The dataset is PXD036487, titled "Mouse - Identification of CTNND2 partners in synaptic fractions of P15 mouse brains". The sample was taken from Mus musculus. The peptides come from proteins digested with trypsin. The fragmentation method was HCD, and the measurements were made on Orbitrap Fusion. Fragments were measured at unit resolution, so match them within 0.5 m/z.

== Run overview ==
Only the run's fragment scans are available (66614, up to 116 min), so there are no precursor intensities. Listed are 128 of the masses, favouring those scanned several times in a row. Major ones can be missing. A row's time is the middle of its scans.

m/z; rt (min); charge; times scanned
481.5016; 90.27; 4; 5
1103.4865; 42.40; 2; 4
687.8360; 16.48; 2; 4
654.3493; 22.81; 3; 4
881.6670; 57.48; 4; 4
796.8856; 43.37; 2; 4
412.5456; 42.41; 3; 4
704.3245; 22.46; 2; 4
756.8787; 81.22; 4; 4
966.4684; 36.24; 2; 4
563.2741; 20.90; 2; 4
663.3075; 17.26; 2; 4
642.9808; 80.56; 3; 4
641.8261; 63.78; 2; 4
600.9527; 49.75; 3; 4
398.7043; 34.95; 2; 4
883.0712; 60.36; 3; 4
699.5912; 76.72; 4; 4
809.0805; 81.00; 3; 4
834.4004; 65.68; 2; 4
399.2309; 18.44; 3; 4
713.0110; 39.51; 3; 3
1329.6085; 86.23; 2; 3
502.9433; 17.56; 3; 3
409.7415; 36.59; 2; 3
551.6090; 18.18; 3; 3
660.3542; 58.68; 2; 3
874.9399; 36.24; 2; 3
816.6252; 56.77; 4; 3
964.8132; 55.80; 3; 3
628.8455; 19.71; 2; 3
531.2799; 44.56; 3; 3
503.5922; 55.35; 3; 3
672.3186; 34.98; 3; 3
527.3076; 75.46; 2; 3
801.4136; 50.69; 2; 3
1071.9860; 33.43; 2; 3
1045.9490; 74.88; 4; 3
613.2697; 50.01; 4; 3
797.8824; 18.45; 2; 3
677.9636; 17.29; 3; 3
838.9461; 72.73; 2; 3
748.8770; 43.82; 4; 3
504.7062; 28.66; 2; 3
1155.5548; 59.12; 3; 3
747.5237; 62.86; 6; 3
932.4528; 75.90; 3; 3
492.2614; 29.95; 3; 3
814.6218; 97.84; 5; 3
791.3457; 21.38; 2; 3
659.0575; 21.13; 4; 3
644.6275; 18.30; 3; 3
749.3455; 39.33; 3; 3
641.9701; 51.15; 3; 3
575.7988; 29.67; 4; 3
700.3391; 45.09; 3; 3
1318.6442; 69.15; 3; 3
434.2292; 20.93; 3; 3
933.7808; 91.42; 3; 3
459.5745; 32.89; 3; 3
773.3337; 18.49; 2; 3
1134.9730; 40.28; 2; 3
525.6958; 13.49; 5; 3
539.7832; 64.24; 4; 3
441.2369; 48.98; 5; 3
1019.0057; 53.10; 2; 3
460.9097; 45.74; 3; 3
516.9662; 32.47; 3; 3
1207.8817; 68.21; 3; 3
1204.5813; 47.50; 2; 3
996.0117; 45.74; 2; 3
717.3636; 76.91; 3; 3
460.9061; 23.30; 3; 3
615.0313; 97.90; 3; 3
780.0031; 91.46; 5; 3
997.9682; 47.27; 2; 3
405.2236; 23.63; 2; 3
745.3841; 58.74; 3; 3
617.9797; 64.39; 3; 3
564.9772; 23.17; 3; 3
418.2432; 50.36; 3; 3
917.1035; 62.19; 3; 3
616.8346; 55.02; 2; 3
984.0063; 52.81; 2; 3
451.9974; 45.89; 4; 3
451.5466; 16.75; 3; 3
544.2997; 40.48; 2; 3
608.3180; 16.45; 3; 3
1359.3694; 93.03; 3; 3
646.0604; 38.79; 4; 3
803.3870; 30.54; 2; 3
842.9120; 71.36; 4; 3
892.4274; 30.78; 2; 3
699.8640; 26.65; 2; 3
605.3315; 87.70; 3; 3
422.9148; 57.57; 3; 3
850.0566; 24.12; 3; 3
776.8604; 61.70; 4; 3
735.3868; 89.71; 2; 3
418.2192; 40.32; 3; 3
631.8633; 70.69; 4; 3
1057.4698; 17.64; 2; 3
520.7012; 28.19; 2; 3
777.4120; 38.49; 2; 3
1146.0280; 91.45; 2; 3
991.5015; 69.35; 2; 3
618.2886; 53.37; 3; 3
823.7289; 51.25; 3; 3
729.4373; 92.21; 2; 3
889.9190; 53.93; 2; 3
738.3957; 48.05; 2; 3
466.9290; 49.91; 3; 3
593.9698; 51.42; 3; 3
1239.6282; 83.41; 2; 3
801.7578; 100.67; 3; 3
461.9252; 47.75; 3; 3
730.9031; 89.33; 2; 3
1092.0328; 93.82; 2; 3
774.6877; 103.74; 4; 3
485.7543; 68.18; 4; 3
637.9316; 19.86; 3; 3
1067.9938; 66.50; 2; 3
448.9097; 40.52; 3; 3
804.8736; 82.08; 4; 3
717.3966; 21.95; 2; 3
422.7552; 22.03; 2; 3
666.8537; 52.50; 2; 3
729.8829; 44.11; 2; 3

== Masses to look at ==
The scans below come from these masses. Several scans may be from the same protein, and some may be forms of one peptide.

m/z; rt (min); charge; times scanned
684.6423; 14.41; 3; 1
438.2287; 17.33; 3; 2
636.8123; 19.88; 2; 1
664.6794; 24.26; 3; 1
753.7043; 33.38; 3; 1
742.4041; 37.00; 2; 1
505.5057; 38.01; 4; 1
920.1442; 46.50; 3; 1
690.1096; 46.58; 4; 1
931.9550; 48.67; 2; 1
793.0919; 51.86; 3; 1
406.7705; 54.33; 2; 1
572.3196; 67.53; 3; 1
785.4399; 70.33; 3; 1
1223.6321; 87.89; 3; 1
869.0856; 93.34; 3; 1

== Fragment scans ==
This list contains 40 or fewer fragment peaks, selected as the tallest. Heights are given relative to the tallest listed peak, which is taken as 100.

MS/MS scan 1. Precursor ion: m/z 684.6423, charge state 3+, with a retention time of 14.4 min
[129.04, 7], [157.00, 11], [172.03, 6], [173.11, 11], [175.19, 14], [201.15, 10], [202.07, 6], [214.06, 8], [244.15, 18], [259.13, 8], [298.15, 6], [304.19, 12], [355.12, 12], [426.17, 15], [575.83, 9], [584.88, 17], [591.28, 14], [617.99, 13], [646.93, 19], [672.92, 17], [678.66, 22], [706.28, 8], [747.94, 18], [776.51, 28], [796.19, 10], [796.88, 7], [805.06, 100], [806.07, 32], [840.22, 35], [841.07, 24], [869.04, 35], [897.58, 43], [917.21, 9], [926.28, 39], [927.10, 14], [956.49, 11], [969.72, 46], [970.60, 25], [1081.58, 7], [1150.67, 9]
Possible identities:
1) GGGSGGAGGGSSLGHLHDSAEER, probability 0.99
Source protein: Potassium/sodium hyperpolarization-activated cyclic nucleotide-gated channel 4 (Hcn4, O70507)
Assigned peaks: 157.00 (y1-H2O+); 172.03 (b3+); 175.19 (y1+); 259.13 (b4+); 298.15 (b5-H2O+); 304.19 (y2+); 355.12 (b6-H2O+); 426.17 (b7-H2O+); 575.83 (y10++); 591.28 (y5+); 646.93 (y21+++); 678.66 (prec-H2O+++); 706.28 (y6+); 747.94 (y14++); 776.51 (y15++); 805.06 (y16++); 840.22 (y17++); 869.04 (y18++); 897.58 (y19++); 956.49 (y8+); 969.72 (y21++); 1150.67 (y10+)

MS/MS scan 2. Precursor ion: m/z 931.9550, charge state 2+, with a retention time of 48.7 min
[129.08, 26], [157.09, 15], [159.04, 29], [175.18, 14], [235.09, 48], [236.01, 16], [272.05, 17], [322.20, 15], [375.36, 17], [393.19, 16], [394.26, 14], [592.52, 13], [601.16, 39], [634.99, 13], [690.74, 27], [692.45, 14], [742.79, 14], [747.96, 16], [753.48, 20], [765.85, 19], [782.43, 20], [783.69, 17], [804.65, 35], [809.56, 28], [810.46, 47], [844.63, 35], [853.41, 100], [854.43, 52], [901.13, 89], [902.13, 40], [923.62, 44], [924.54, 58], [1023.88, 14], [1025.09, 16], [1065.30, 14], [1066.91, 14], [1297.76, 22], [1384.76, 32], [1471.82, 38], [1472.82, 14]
Possible identities:
1) ASPHSSGESVAAFSLYPR, probability 0.99
Source protein: Potassium/sodium hyperpolarization-activated cyclic nucleotide-gated channel 4 (Hcn4, O70507)
Assigned peaks: 157.09 (y1-H2O+); 159.04 (b2+); 175.18 (y1+); 272.05 (y2+); 393.19 (b4+); 692.45 (y13++); 753.48 (b8+); 782.43 (y6+); 804.65 (y15++); 853.41 (y7+); 854.43 (y7+ M+1); 924.54 (y8+)

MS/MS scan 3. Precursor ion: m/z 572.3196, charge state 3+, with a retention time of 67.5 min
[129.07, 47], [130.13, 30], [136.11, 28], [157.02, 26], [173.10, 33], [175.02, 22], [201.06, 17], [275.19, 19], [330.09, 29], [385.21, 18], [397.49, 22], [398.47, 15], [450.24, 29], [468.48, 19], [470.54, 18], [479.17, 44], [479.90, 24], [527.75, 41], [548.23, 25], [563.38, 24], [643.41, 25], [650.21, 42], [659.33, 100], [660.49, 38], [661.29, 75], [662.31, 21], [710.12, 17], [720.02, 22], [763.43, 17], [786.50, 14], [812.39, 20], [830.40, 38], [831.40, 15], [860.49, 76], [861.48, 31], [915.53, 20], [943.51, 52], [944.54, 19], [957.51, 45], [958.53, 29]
Possible identities:
1) KTSSGSLPPPLSLFGAR, probability 0.99
Source protein: Potassium/sodium hyperpolarization-activated cyclic nucleotide-gated channel 4 (Hcn4, O70507)
Assigned peaks: 157.02 (y1-H2O+); 175.02 (y1+); 450.24 (y4+); 479.17 (y9++); 527.75 (y10++); 548.23 (b6+); 563.38 (y5+); 650.21 (y6+); 661.29 (b7+); 662.31 (b7+ M+1); 763.43 (y7+); 860.49 (y8+); 861.48 (y8+ M+1); 957.51 (y9+); 958.53 (y9+ M+1)

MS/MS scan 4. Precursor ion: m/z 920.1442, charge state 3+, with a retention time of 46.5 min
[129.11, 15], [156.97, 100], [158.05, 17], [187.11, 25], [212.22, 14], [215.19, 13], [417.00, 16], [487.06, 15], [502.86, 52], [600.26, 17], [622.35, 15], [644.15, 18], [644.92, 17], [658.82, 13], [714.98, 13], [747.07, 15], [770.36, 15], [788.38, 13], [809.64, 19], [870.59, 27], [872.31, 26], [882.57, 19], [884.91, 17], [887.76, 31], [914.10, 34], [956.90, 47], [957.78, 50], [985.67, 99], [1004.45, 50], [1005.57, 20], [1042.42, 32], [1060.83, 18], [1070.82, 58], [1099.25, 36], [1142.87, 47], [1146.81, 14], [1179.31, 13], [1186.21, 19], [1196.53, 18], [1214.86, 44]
Possible identities:
1) AGGGSGSSGGLGPPGRPYGAIPGQHVTLPR with an M+1 precursor, probability 0.90
Source protein: Potassium/sodium hyperpolarization-activated cyclic nucleotide-gated channel 4 (Hcn4, O70507)
Assigned peaks: 129.11 (b2+); 215.19 (a4+); 502.86 (y9++); 600.26 (b9-H2O+ or y17-H2O+++); 770.36 (b11-H2O+); 788.38 (b11+); 914.10 (prec-H2O+++); 956.90 (y18++); 985.67 (y19++); 1004.45 (y9+); 1005.57 (y9+ M+1); 1042.42 (y20++); 1070.82 (y21++); 1099.25 (y22++); 1142.87 (y23++); 1186.21 (y24++); 1214.86 (y25++)

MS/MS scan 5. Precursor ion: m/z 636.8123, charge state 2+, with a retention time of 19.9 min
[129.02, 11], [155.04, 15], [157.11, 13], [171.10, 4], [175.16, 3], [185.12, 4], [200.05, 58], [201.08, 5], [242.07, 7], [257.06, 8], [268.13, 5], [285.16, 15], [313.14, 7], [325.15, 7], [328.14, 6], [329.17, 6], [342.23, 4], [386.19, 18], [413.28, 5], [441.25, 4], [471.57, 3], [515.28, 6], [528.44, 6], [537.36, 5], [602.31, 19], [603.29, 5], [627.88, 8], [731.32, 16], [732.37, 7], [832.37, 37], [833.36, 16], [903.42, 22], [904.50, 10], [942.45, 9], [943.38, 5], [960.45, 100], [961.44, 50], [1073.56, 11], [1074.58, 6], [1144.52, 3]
Possible identities:
1) GAALGATESEGPGR, probability 0.99
Source protein: Potassium/sodium hyperpolarization-activated cyclic nucleotide-gated channel 4 (Hcn4, O70507)
Assigned peaks: 129.02 (b2+); 157.11 (y1-H2O+); 175.16 (y1+); 200.05 (b3+); 285.16 (a4+); 313.14 (b4+); 329.17 (y3+); 342.23 (a5+); 386.19 (y4+); 413.28 (a6+); 441.25 (b6+); 515.28 (y5+); 528.44 (y11-H2O++); 537.36 (y11++); 602.31 (y6+); 603.29 (y6+ M+1); 627.88 (prec-H2O++); 731.32 (y7+); 732.37 (y7+ M+1); 832.37 (y8+); 833.36 (y8+ M+1); 903.42 (y9+); 904.50 (y9+ M+1); 942.45 (y10-H2O+); 960.45 (y10+); 961.44 (y10+ M+1); 1073.56 (y11+); 1074.58 (y11+ M+1); 1144.52 (y12+)

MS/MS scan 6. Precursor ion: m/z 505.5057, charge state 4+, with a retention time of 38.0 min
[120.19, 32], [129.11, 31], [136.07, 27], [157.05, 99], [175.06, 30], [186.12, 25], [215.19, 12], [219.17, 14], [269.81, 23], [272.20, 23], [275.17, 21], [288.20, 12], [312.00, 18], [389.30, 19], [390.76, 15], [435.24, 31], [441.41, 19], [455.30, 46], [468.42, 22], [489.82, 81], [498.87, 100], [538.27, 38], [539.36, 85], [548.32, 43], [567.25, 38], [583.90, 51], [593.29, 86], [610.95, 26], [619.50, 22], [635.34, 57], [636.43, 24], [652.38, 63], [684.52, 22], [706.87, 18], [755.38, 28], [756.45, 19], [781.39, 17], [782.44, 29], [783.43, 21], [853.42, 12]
Relative to scan 2, this peptide measures about 156.10 Da heavier. Recurring here: that scan's y1+, y2+, y6+ and y7+.
Possible identities:
1) RASPHSSGESVAAFSLYPR, probability 0.99
Source protein: Potassium/sodium hyperpolarization-activated cyclic nucleotide-gated channel 4 (Hcn4, O70507)
Assigned peaks: 120.19 (immonium F); 129.11 (a1+); 136.07 (immonium Y); 157.05 (y1-H2O+); 175.06 (y1+); 272.20 (y2+); 390.76 (b8++); 435.24 (y3+); 455.30 (b9++); 489.82 (b10-H2O++); 498.87 (b10++); 539.36 (b11-H2O++); 548.32 (y4+); 583.90 (b12++); 619.50 (b13++); 635.34 (y5+); 636.43 (y5+ M+1); 782.44 (y6+); 853.42 (y7+)

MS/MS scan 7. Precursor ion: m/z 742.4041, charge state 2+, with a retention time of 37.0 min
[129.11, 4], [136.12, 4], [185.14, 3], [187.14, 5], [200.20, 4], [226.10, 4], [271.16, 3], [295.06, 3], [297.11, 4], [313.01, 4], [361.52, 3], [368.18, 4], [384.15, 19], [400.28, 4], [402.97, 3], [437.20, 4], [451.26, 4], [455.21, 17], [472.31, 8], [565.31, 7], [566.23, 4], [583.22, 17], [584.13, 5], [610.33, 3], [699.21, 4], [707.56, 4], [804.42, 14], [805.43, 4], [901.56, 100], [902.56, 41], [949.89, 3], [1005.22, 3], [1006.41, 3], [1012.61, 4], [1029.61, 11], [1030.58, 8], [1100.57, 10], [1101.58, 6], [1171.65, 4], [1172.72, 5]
Possible identities:
1) SPQAAQPPPPLPGAR, probability 0.99
Source protein: Potassium/sodium hyperpolarization-activated cyclic nucleotide-gated channel 4 (Hcn4, O70507)
Assigned peaks: 185.14 (b2+); 295.06 (b3-H2O+); 313.01 (b3+); 384.15 (b4+); 400.28 (y4+); 437.20 (b5-H2O+); 451.26 (y9++); 455.21 (b5+); 565.31 (b6-H2O+); 583.22 (b6+); 584.13 (b6+ M+1); 610.33 (y6+); 804.42 (y8+); 805.43 (y8+ M+1); 901.56 (y9+); 902.56 (y9+ M+1); 1012.61 (y10-NH3+); 1029.61 (y10+); 1030.58 (y10+ M+1); 1100.57 (y11+); 1101.58 (y11+ M+1); 1171.65 (y12+)

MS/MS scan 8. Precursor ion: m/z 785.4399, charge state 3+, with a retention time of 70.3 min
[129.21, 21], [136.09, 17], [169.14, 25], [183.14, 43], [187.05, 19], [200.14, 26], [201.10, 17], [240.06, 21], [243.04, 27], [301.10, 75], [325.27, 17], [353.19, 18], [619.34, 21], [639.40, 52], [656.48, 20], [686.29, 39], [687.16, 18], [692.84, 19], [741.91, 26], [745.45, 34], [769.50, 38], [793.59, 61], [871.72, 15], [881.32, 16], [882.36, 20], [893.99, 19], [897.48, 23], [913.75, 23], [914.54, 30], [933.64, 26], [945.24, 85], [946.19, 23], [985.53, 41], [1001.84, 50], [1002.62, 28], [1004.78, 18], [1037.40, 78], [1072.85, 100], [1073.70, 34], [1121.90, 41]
Possible identities:
1) LPAAIFRPPPGPGLGNLGAGQTPR, probability 0.90
Source protein: Potassium/sodium hyperpolarization-activated cyclic nucleotide-gated channel 4 (Hcn4, O70507)
Assigned peaks: 183.14 (a2+); 187.05 (y3++); 325.27 (a4+); 353.19 (b4+); 619.34 (y13++); 686.29 (y7+); 687.16 (y7+ M+1); 692.84 (b14++); 769.50 (b7+); 793.59 (y17++); 871.72 (y18++); 913.75 (y9+); 945.24 (y19++); 1001.84 (y20++); 1037.40 (y21++); 1072.85 (y22++)

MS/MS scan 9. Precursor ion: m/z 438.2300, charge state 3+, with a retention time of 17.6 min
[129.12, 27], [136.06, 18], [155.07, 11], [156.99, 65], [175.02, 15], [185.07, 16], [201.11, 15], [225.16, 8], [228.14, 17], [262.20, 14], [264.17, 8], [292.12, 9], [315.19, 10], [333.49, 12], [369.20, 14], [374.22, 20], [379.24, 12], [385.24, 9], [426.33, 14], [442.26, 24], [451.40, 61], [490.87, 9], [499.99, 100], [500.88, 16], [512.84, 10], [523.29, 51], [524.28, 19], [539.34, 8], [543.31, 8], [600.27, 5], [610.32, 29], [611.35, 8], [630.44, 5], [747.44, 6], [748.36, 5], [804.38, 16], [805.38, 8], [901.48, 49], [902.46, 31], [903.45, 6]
Possible identities:
1) GGLSPPGHSPGPPR, probability 0.99
Source protein: Potassium/sodium hyperpolarization-activated cyclic nucleotide-gated channel 4 (Hcn4, O70507)
Assigned peaks: 175.02 (y1+); 185.07 (y3++); 228.14 (b3+); 262.20 (y5++); 315.19 (b4+); 369.20 (y3+); 374.22 (y7++); 426.33 (y4+); 442.26 (y9-H2O++); 451.40 (y9++); 490.87 (y10-H2O++); 499.99 (y10++); 523.29 (y5+); 524.28 (y5+ M+1); 543.31 (y11++); 600.27 (y12++); 610.32 (y6+); 611.35 (y6+ M+1); 747.44 (y7+); 804.38 (y8+); 805.38 (y8+ M+1); 901.48 (y9+); 902.46 (y9+ M+1)

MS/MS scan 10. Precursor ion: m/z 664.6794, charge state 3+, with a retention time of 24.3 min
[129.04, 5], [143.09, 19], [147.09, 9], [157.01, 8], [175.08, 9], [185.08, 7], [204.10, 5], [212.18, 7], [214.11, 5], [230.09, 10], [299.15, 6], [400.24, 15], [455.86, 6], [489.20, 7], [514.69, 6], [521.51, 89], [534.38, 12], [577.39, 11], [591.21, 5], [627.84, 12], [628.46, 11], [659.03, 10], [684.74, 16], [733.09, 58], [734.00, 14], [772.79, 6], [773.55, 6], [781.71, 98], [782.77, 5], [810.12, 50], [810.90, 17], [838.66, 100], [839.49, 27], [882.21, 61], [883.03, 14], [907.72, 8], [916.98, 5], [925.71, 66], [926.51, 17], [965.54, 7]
Possible identities:
1) AASSGGPPLTTAAPQREPGAR, probability 0.99
Source protein: Potassium/sodium hyperpolarization-activated cyclic nucleotide-gated channel 4 (Hcn4, O70507)
Assigned peaks: 143.09 (b2+); 175.08 (y1+); 212.18 (b3-H2O+); 230.09 (b3+); 299.15 (b4-H2O+); 400.24 (y4+); 455.86 (y8++); 489.20 (y14+++); 521.51 (y15+++); 577.39 (y11++); 627.84 (y12++); 659.03 (prec-H2O+++); 684.74 (y13++); 733.09 (y14++); 781.71 (y15++); 810.12 (y16++); 838.66 (y17++); 882.21 (y18++); 925.71 (y19++)

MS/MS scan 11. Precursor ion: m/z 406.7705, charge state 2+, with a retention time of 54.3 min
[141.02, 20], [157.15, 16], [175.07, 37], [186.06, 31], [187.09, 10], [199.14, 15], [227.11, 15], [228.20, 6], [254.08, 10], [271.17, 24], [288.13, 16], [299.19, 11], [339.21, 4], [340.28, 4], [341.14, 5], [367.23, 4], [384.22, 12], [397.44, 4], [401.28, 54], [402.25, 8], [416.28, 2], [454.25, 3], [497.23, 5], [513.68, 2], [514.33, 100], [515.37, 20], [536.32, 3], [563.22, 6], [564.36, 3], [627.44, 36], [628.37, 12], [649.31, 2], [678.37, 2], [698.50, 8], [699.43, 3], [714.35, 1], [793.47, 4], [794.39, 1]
Possible identities:
1) GGALLLLR, probability 0.99
Source protein: Isoform 2 of Serine/threonine-protein kinase TAO2 (Taok2, Q6ZQ29-2) (or a close relative)
Assigned peaks: 157.15 (y1-H2O+); 175.07 (y1+); 186.06 (b3+); 271.17 (y2-NH3+ or a4+); 288.13 (y2+); 299.19 (b4+); 384.22 (y3-NH3+ or a5+); 401.28 (y3+); 402.25 (y3+ M+1); 514.33 (y4+); 515.37 (y4+ M+1); 627.44 (y5+); 628.37 (y5+ M+1); 698.50 (y6+); 699.43 (y6+ M+1)

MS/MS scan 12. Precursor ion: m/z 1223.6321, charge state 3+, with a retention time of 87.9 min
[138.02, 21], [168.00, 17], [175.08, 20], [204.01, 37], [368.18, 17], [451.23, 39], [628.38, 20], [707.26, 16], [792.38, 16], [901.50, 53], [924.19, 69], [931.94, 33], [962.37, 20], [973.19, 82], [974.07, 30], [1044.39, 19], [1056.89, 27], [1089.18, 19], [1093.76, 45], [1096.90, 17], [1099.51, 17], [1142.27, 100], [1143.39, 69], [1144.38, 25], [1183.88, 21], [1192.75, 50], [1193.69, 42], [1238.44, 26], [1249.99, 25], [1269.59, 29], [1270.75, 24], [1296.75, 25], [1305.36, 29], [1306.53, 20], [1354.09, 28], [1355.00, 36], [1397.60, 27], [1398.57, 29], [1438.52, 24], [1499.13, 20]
Possible identities:
1) ALGGSLSSSDSPLLTPLQPGARS(+79.97)PQAAQPPPPLPGAR, probability 0.70
2) something else, probability 0.30
Source protein: Potassium/sodium hyperpolarization-activated cyclic nucleotide-gated channel 4 (Hcn4, O70507), if the peptide is right
Assigned peaks: 175.08 (y1+); 368.18 (b5-H2O+); 451.23 (y9++); 707.26 (y7+); 901.50 (y9+); 924.19 (y19-H3PO4++ or y18++); 962.37 (b11+); 973.19 (y19++); 1093.76 (y21++); 1142.27 (y22++); 1183.88 (y23-H2O++); 1192.75 (y23++); 1249.99 (b25++); 1296.75 (y25-H2O++); 1305.36 (y26-H3PO4++); 1354.09 (y26++); 1397.60 (y27++); 1499.13 (y29++)

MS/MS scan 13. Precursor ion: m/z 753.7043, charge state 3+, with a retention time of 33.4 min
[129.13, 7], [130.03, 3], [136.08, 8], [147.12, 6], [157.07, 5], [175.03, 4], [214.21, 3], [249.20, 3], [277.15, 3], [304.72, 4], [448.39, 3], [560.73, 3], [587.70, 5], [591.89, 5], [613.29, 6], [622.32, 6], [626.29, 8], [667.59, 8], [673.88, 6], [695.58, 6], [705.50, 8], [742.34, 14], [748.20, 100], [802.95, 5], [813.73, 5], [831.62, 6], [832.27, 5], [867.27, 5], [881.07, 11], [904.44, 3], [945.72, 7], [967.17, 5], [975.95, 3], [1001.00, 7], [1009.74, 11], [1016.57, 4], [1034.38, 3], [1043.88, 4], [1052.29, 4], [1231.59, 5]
Possible identities:
1) QIQEHEQDSALREQLSGYK, probability 0.90
Source protein: Isoform 2 of Serine/threonine-protein kinase TAO2 (Taok2, Q6ZQ29-2) (or a close relative)
Assigned peaks: 129.13 (y1-H2O+); 136.08 (immonium Y); 147.12 (y1+); 214.21 (a2+); 626.29 (y11++); 881.07 (y15++); 945.72 (y16++); 1009.74 (y17++)

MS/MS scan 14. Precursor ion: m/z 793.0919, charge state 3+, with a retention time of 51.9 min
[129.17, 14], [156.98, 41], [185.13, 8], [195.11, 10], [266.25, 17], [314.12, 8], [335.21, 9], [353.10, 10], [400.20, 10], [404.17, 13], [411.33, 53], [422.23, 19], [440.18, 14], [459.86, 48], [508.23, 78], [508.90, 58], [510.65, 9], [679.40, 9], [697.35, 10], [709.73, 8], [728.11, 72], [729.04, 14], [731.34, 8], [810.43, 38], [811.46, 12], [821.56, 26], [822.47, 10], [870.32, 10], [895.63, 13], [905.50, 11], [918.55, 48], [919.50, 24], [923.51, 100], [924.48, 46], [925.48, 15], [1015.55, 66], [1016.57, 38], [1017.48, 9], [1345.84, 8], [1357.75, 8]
Possible identities:
1) ASGSHGSLLLPPASSPPPPQVPQR, probability 0.90
Source protein: Potassium/sodium hyperpolarization-activated cyclic nucleotide-gated channel 4 (Hcn4, O70507)
Assigned peaks: 314.12 (y5++); 400.20 (y3+); 411.33 (y7++); 422.23 (b5-H2O+); 440.18 (b5+); 459.86 (y8++); 508.23 (y9++); 510.65 (b11++); 679.40 (y13++ or b8-H2O+); 697.35 (b8+); 728.11 (y14++); 810.43 (b9+); 811.46 (b9+ M+1); 821.56 (y7+); 822.47 (y7+ M+1); 905.50 (b10-H2O+); 918.55 (y8+); 919.50 (y8+ M+1); 923.51 (b10+); 924.48 (b10+ M+1); 1015.55 (y9+); 1016.57 (y9+ M+1); 1357.75 (y13+)

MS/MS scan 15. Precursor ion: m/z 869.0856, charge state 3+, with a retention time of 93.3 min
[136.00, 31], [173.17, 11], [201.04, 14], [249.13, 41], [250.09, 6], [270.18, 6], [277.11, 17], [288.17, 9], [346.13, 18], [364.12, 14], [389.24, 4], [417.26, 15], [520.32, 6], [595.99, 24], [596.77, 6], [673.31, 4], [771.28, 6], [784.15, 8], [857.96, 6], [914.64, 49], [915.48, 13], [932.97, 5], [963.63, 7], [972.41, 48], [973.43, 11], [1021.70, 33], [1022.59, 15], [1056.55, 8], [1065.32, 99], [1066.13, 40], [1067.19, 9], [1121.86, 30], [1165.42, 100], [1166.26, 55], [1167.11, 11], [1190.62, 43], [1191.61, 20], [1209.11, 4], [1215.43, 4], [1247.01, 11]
Possible identities:
1) LYSLSVDNFNEVLEEYPMMRR, probability 0.90
Source protein: Potassium/sodium hyperpolarization-activated cyclic nucleotide-gated channel 4 (Hcn4, O70507) (or a close relative)
Assigned peaks: 136.00 (immonium Y); 249.13 (a2+); 277.11 (b2+); 346.13 (b3-H2O+ or y5++); 364.12 (b3+); 520.32 (b9++); 673.31 (y5-NH3+); 784.15 (y12++); 914.64 (y14++); 972.41 (y15++); 1021.70 (y16++); 1065.32 (y17++); 1121.86 (y18++); 1165.42 (y19++); 1247.01 (y20++)

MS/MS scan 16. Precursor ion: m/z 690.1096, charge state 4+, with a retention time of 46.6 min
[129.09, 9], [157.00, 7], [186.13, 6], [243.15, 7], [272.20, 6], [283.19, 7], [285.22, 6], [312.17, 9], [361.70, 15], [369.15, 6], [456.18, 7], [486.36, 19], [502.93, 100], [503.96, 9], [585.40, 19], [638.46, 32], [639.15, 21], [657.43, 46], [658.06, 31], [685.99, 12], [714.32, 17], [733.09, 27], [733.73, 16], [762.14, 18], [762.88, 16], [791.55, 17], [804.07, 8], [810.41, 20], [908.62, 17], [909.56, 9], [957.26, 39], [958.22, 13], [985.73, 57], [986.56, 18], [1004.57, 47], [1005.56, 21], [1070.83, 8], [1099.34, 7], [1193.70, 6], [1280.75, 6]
Possible identities:
1) AGGGSGSSGGLGPPGRPYGAIPGQHVTLPR, probability 0.99
Source protein: Potassium/sodium hyperpolarization-activated cyclic nucleotide-gated channel 4 (Hcn4, O70507)
Assigned peaks: 129.09 (b2+); 157.00 (y1-H2O+); 186.13 (b3+); 243.15 (b4+); 272.20 (y2+); 312.17 (b5-H2O+); 361.70 (y6++); 369.15 (b6-H2O+); 456.18 (b7-H2O+); 486.36 (y4+); 502.93 (y9++); 585.40 (y5+); 638.46 (y18+++); 657.43 (y19+++ or b10-H2O+); 685.99 (prec-H2O++++); 714.32 (y21+++); 733.09 (y22+++); 762.14 (y23+++); 791.55 (y24+++); 810.41 (y25+++); 908.62 (y17++); 957.26 (y18++); 985.73 (y19++); 1004.57 (y9+); 1005.56 (y9+ M+1); 1070.83 (y21++); 1099.34 (y22++)

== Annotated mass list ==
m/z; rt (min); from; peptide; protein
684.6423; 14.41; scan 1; GGGSGGAGGGSSLGHLHDSAEER; Hcn4
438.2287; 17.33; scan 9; GGLSPPGHSPGPPR; Hcn4
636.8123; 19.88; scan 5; GAALGATESEGPGR; Hcn4
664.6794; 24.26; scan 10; AASSGGPPLTTAAPQREPGAR; Hcn4
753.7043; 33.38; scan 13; QIQEHEQDSALREQLSGYK; Taok2 (or a close relative)
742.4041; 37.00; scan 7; SPQAAQPPPPLPGAR; Hcn4
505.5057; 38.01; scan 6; RASPHSSGESVAAFSLYPR; Hcn4
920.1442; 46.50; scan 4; AGGGSGSSGGLGPPGRPYGAIPGQHVTLPR with an M+1 precursor; Hcn4
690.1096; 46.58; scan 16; AGGGSGSSGGLGPPGRPYGAIPGQHVTLPR; Hcn4
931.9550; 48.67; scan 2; ASPHSSGESVAAFSLYPR; Hcn4
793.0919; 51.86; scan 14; ASGSHGSLLLPPASSPPPPQVPQR; Hcn4
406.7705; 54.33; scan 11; GGALLLLR; Taok2 (or a close relative)
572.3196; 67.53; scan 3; KTSSGSLPPPLSLFGAR; Hcn4
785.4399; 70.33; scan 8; LPAAIFRPPPGPGLGNLGAGQTPR; Hcn4
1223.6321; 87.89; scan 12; ALGGSLSSSDSPLLTPLQPGARS(+79.97)PQAAQPPPPLPGAR (uncertain); Hcn4, if the peptide is right
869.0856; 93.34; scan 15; LYSLSVDNFNEVLEEYPMMRR; Hcn4 (or a close relative)

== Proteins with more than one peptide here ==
- Scans 1, 2, 3, 4, 5, 6, 7, 8, 9, 10, 14, 15 and 16: 12 peptides of Potassium/sodium hyperpolarization-activated cyclic nucleotide-gated channel 4 (Hcn4, O70507). These scans cover residues 69-82, 107-129, 681-701, 801-824, 936-950, 1023-1036, 1045-1068 and 1103-1189 of its 1201 residues. 1 of the peptides could also come from a close relative. Scan 12 may belong here too.
- Scans 11 and 13: 2 peptides of Isoform 2 of Serine/threonine-protein kinase TAO2 (Taok2, Q6ZQ29-2). These scans cover residues 485-503 and 1000-1007 of its 1055 residues. Each could also come from a close relative.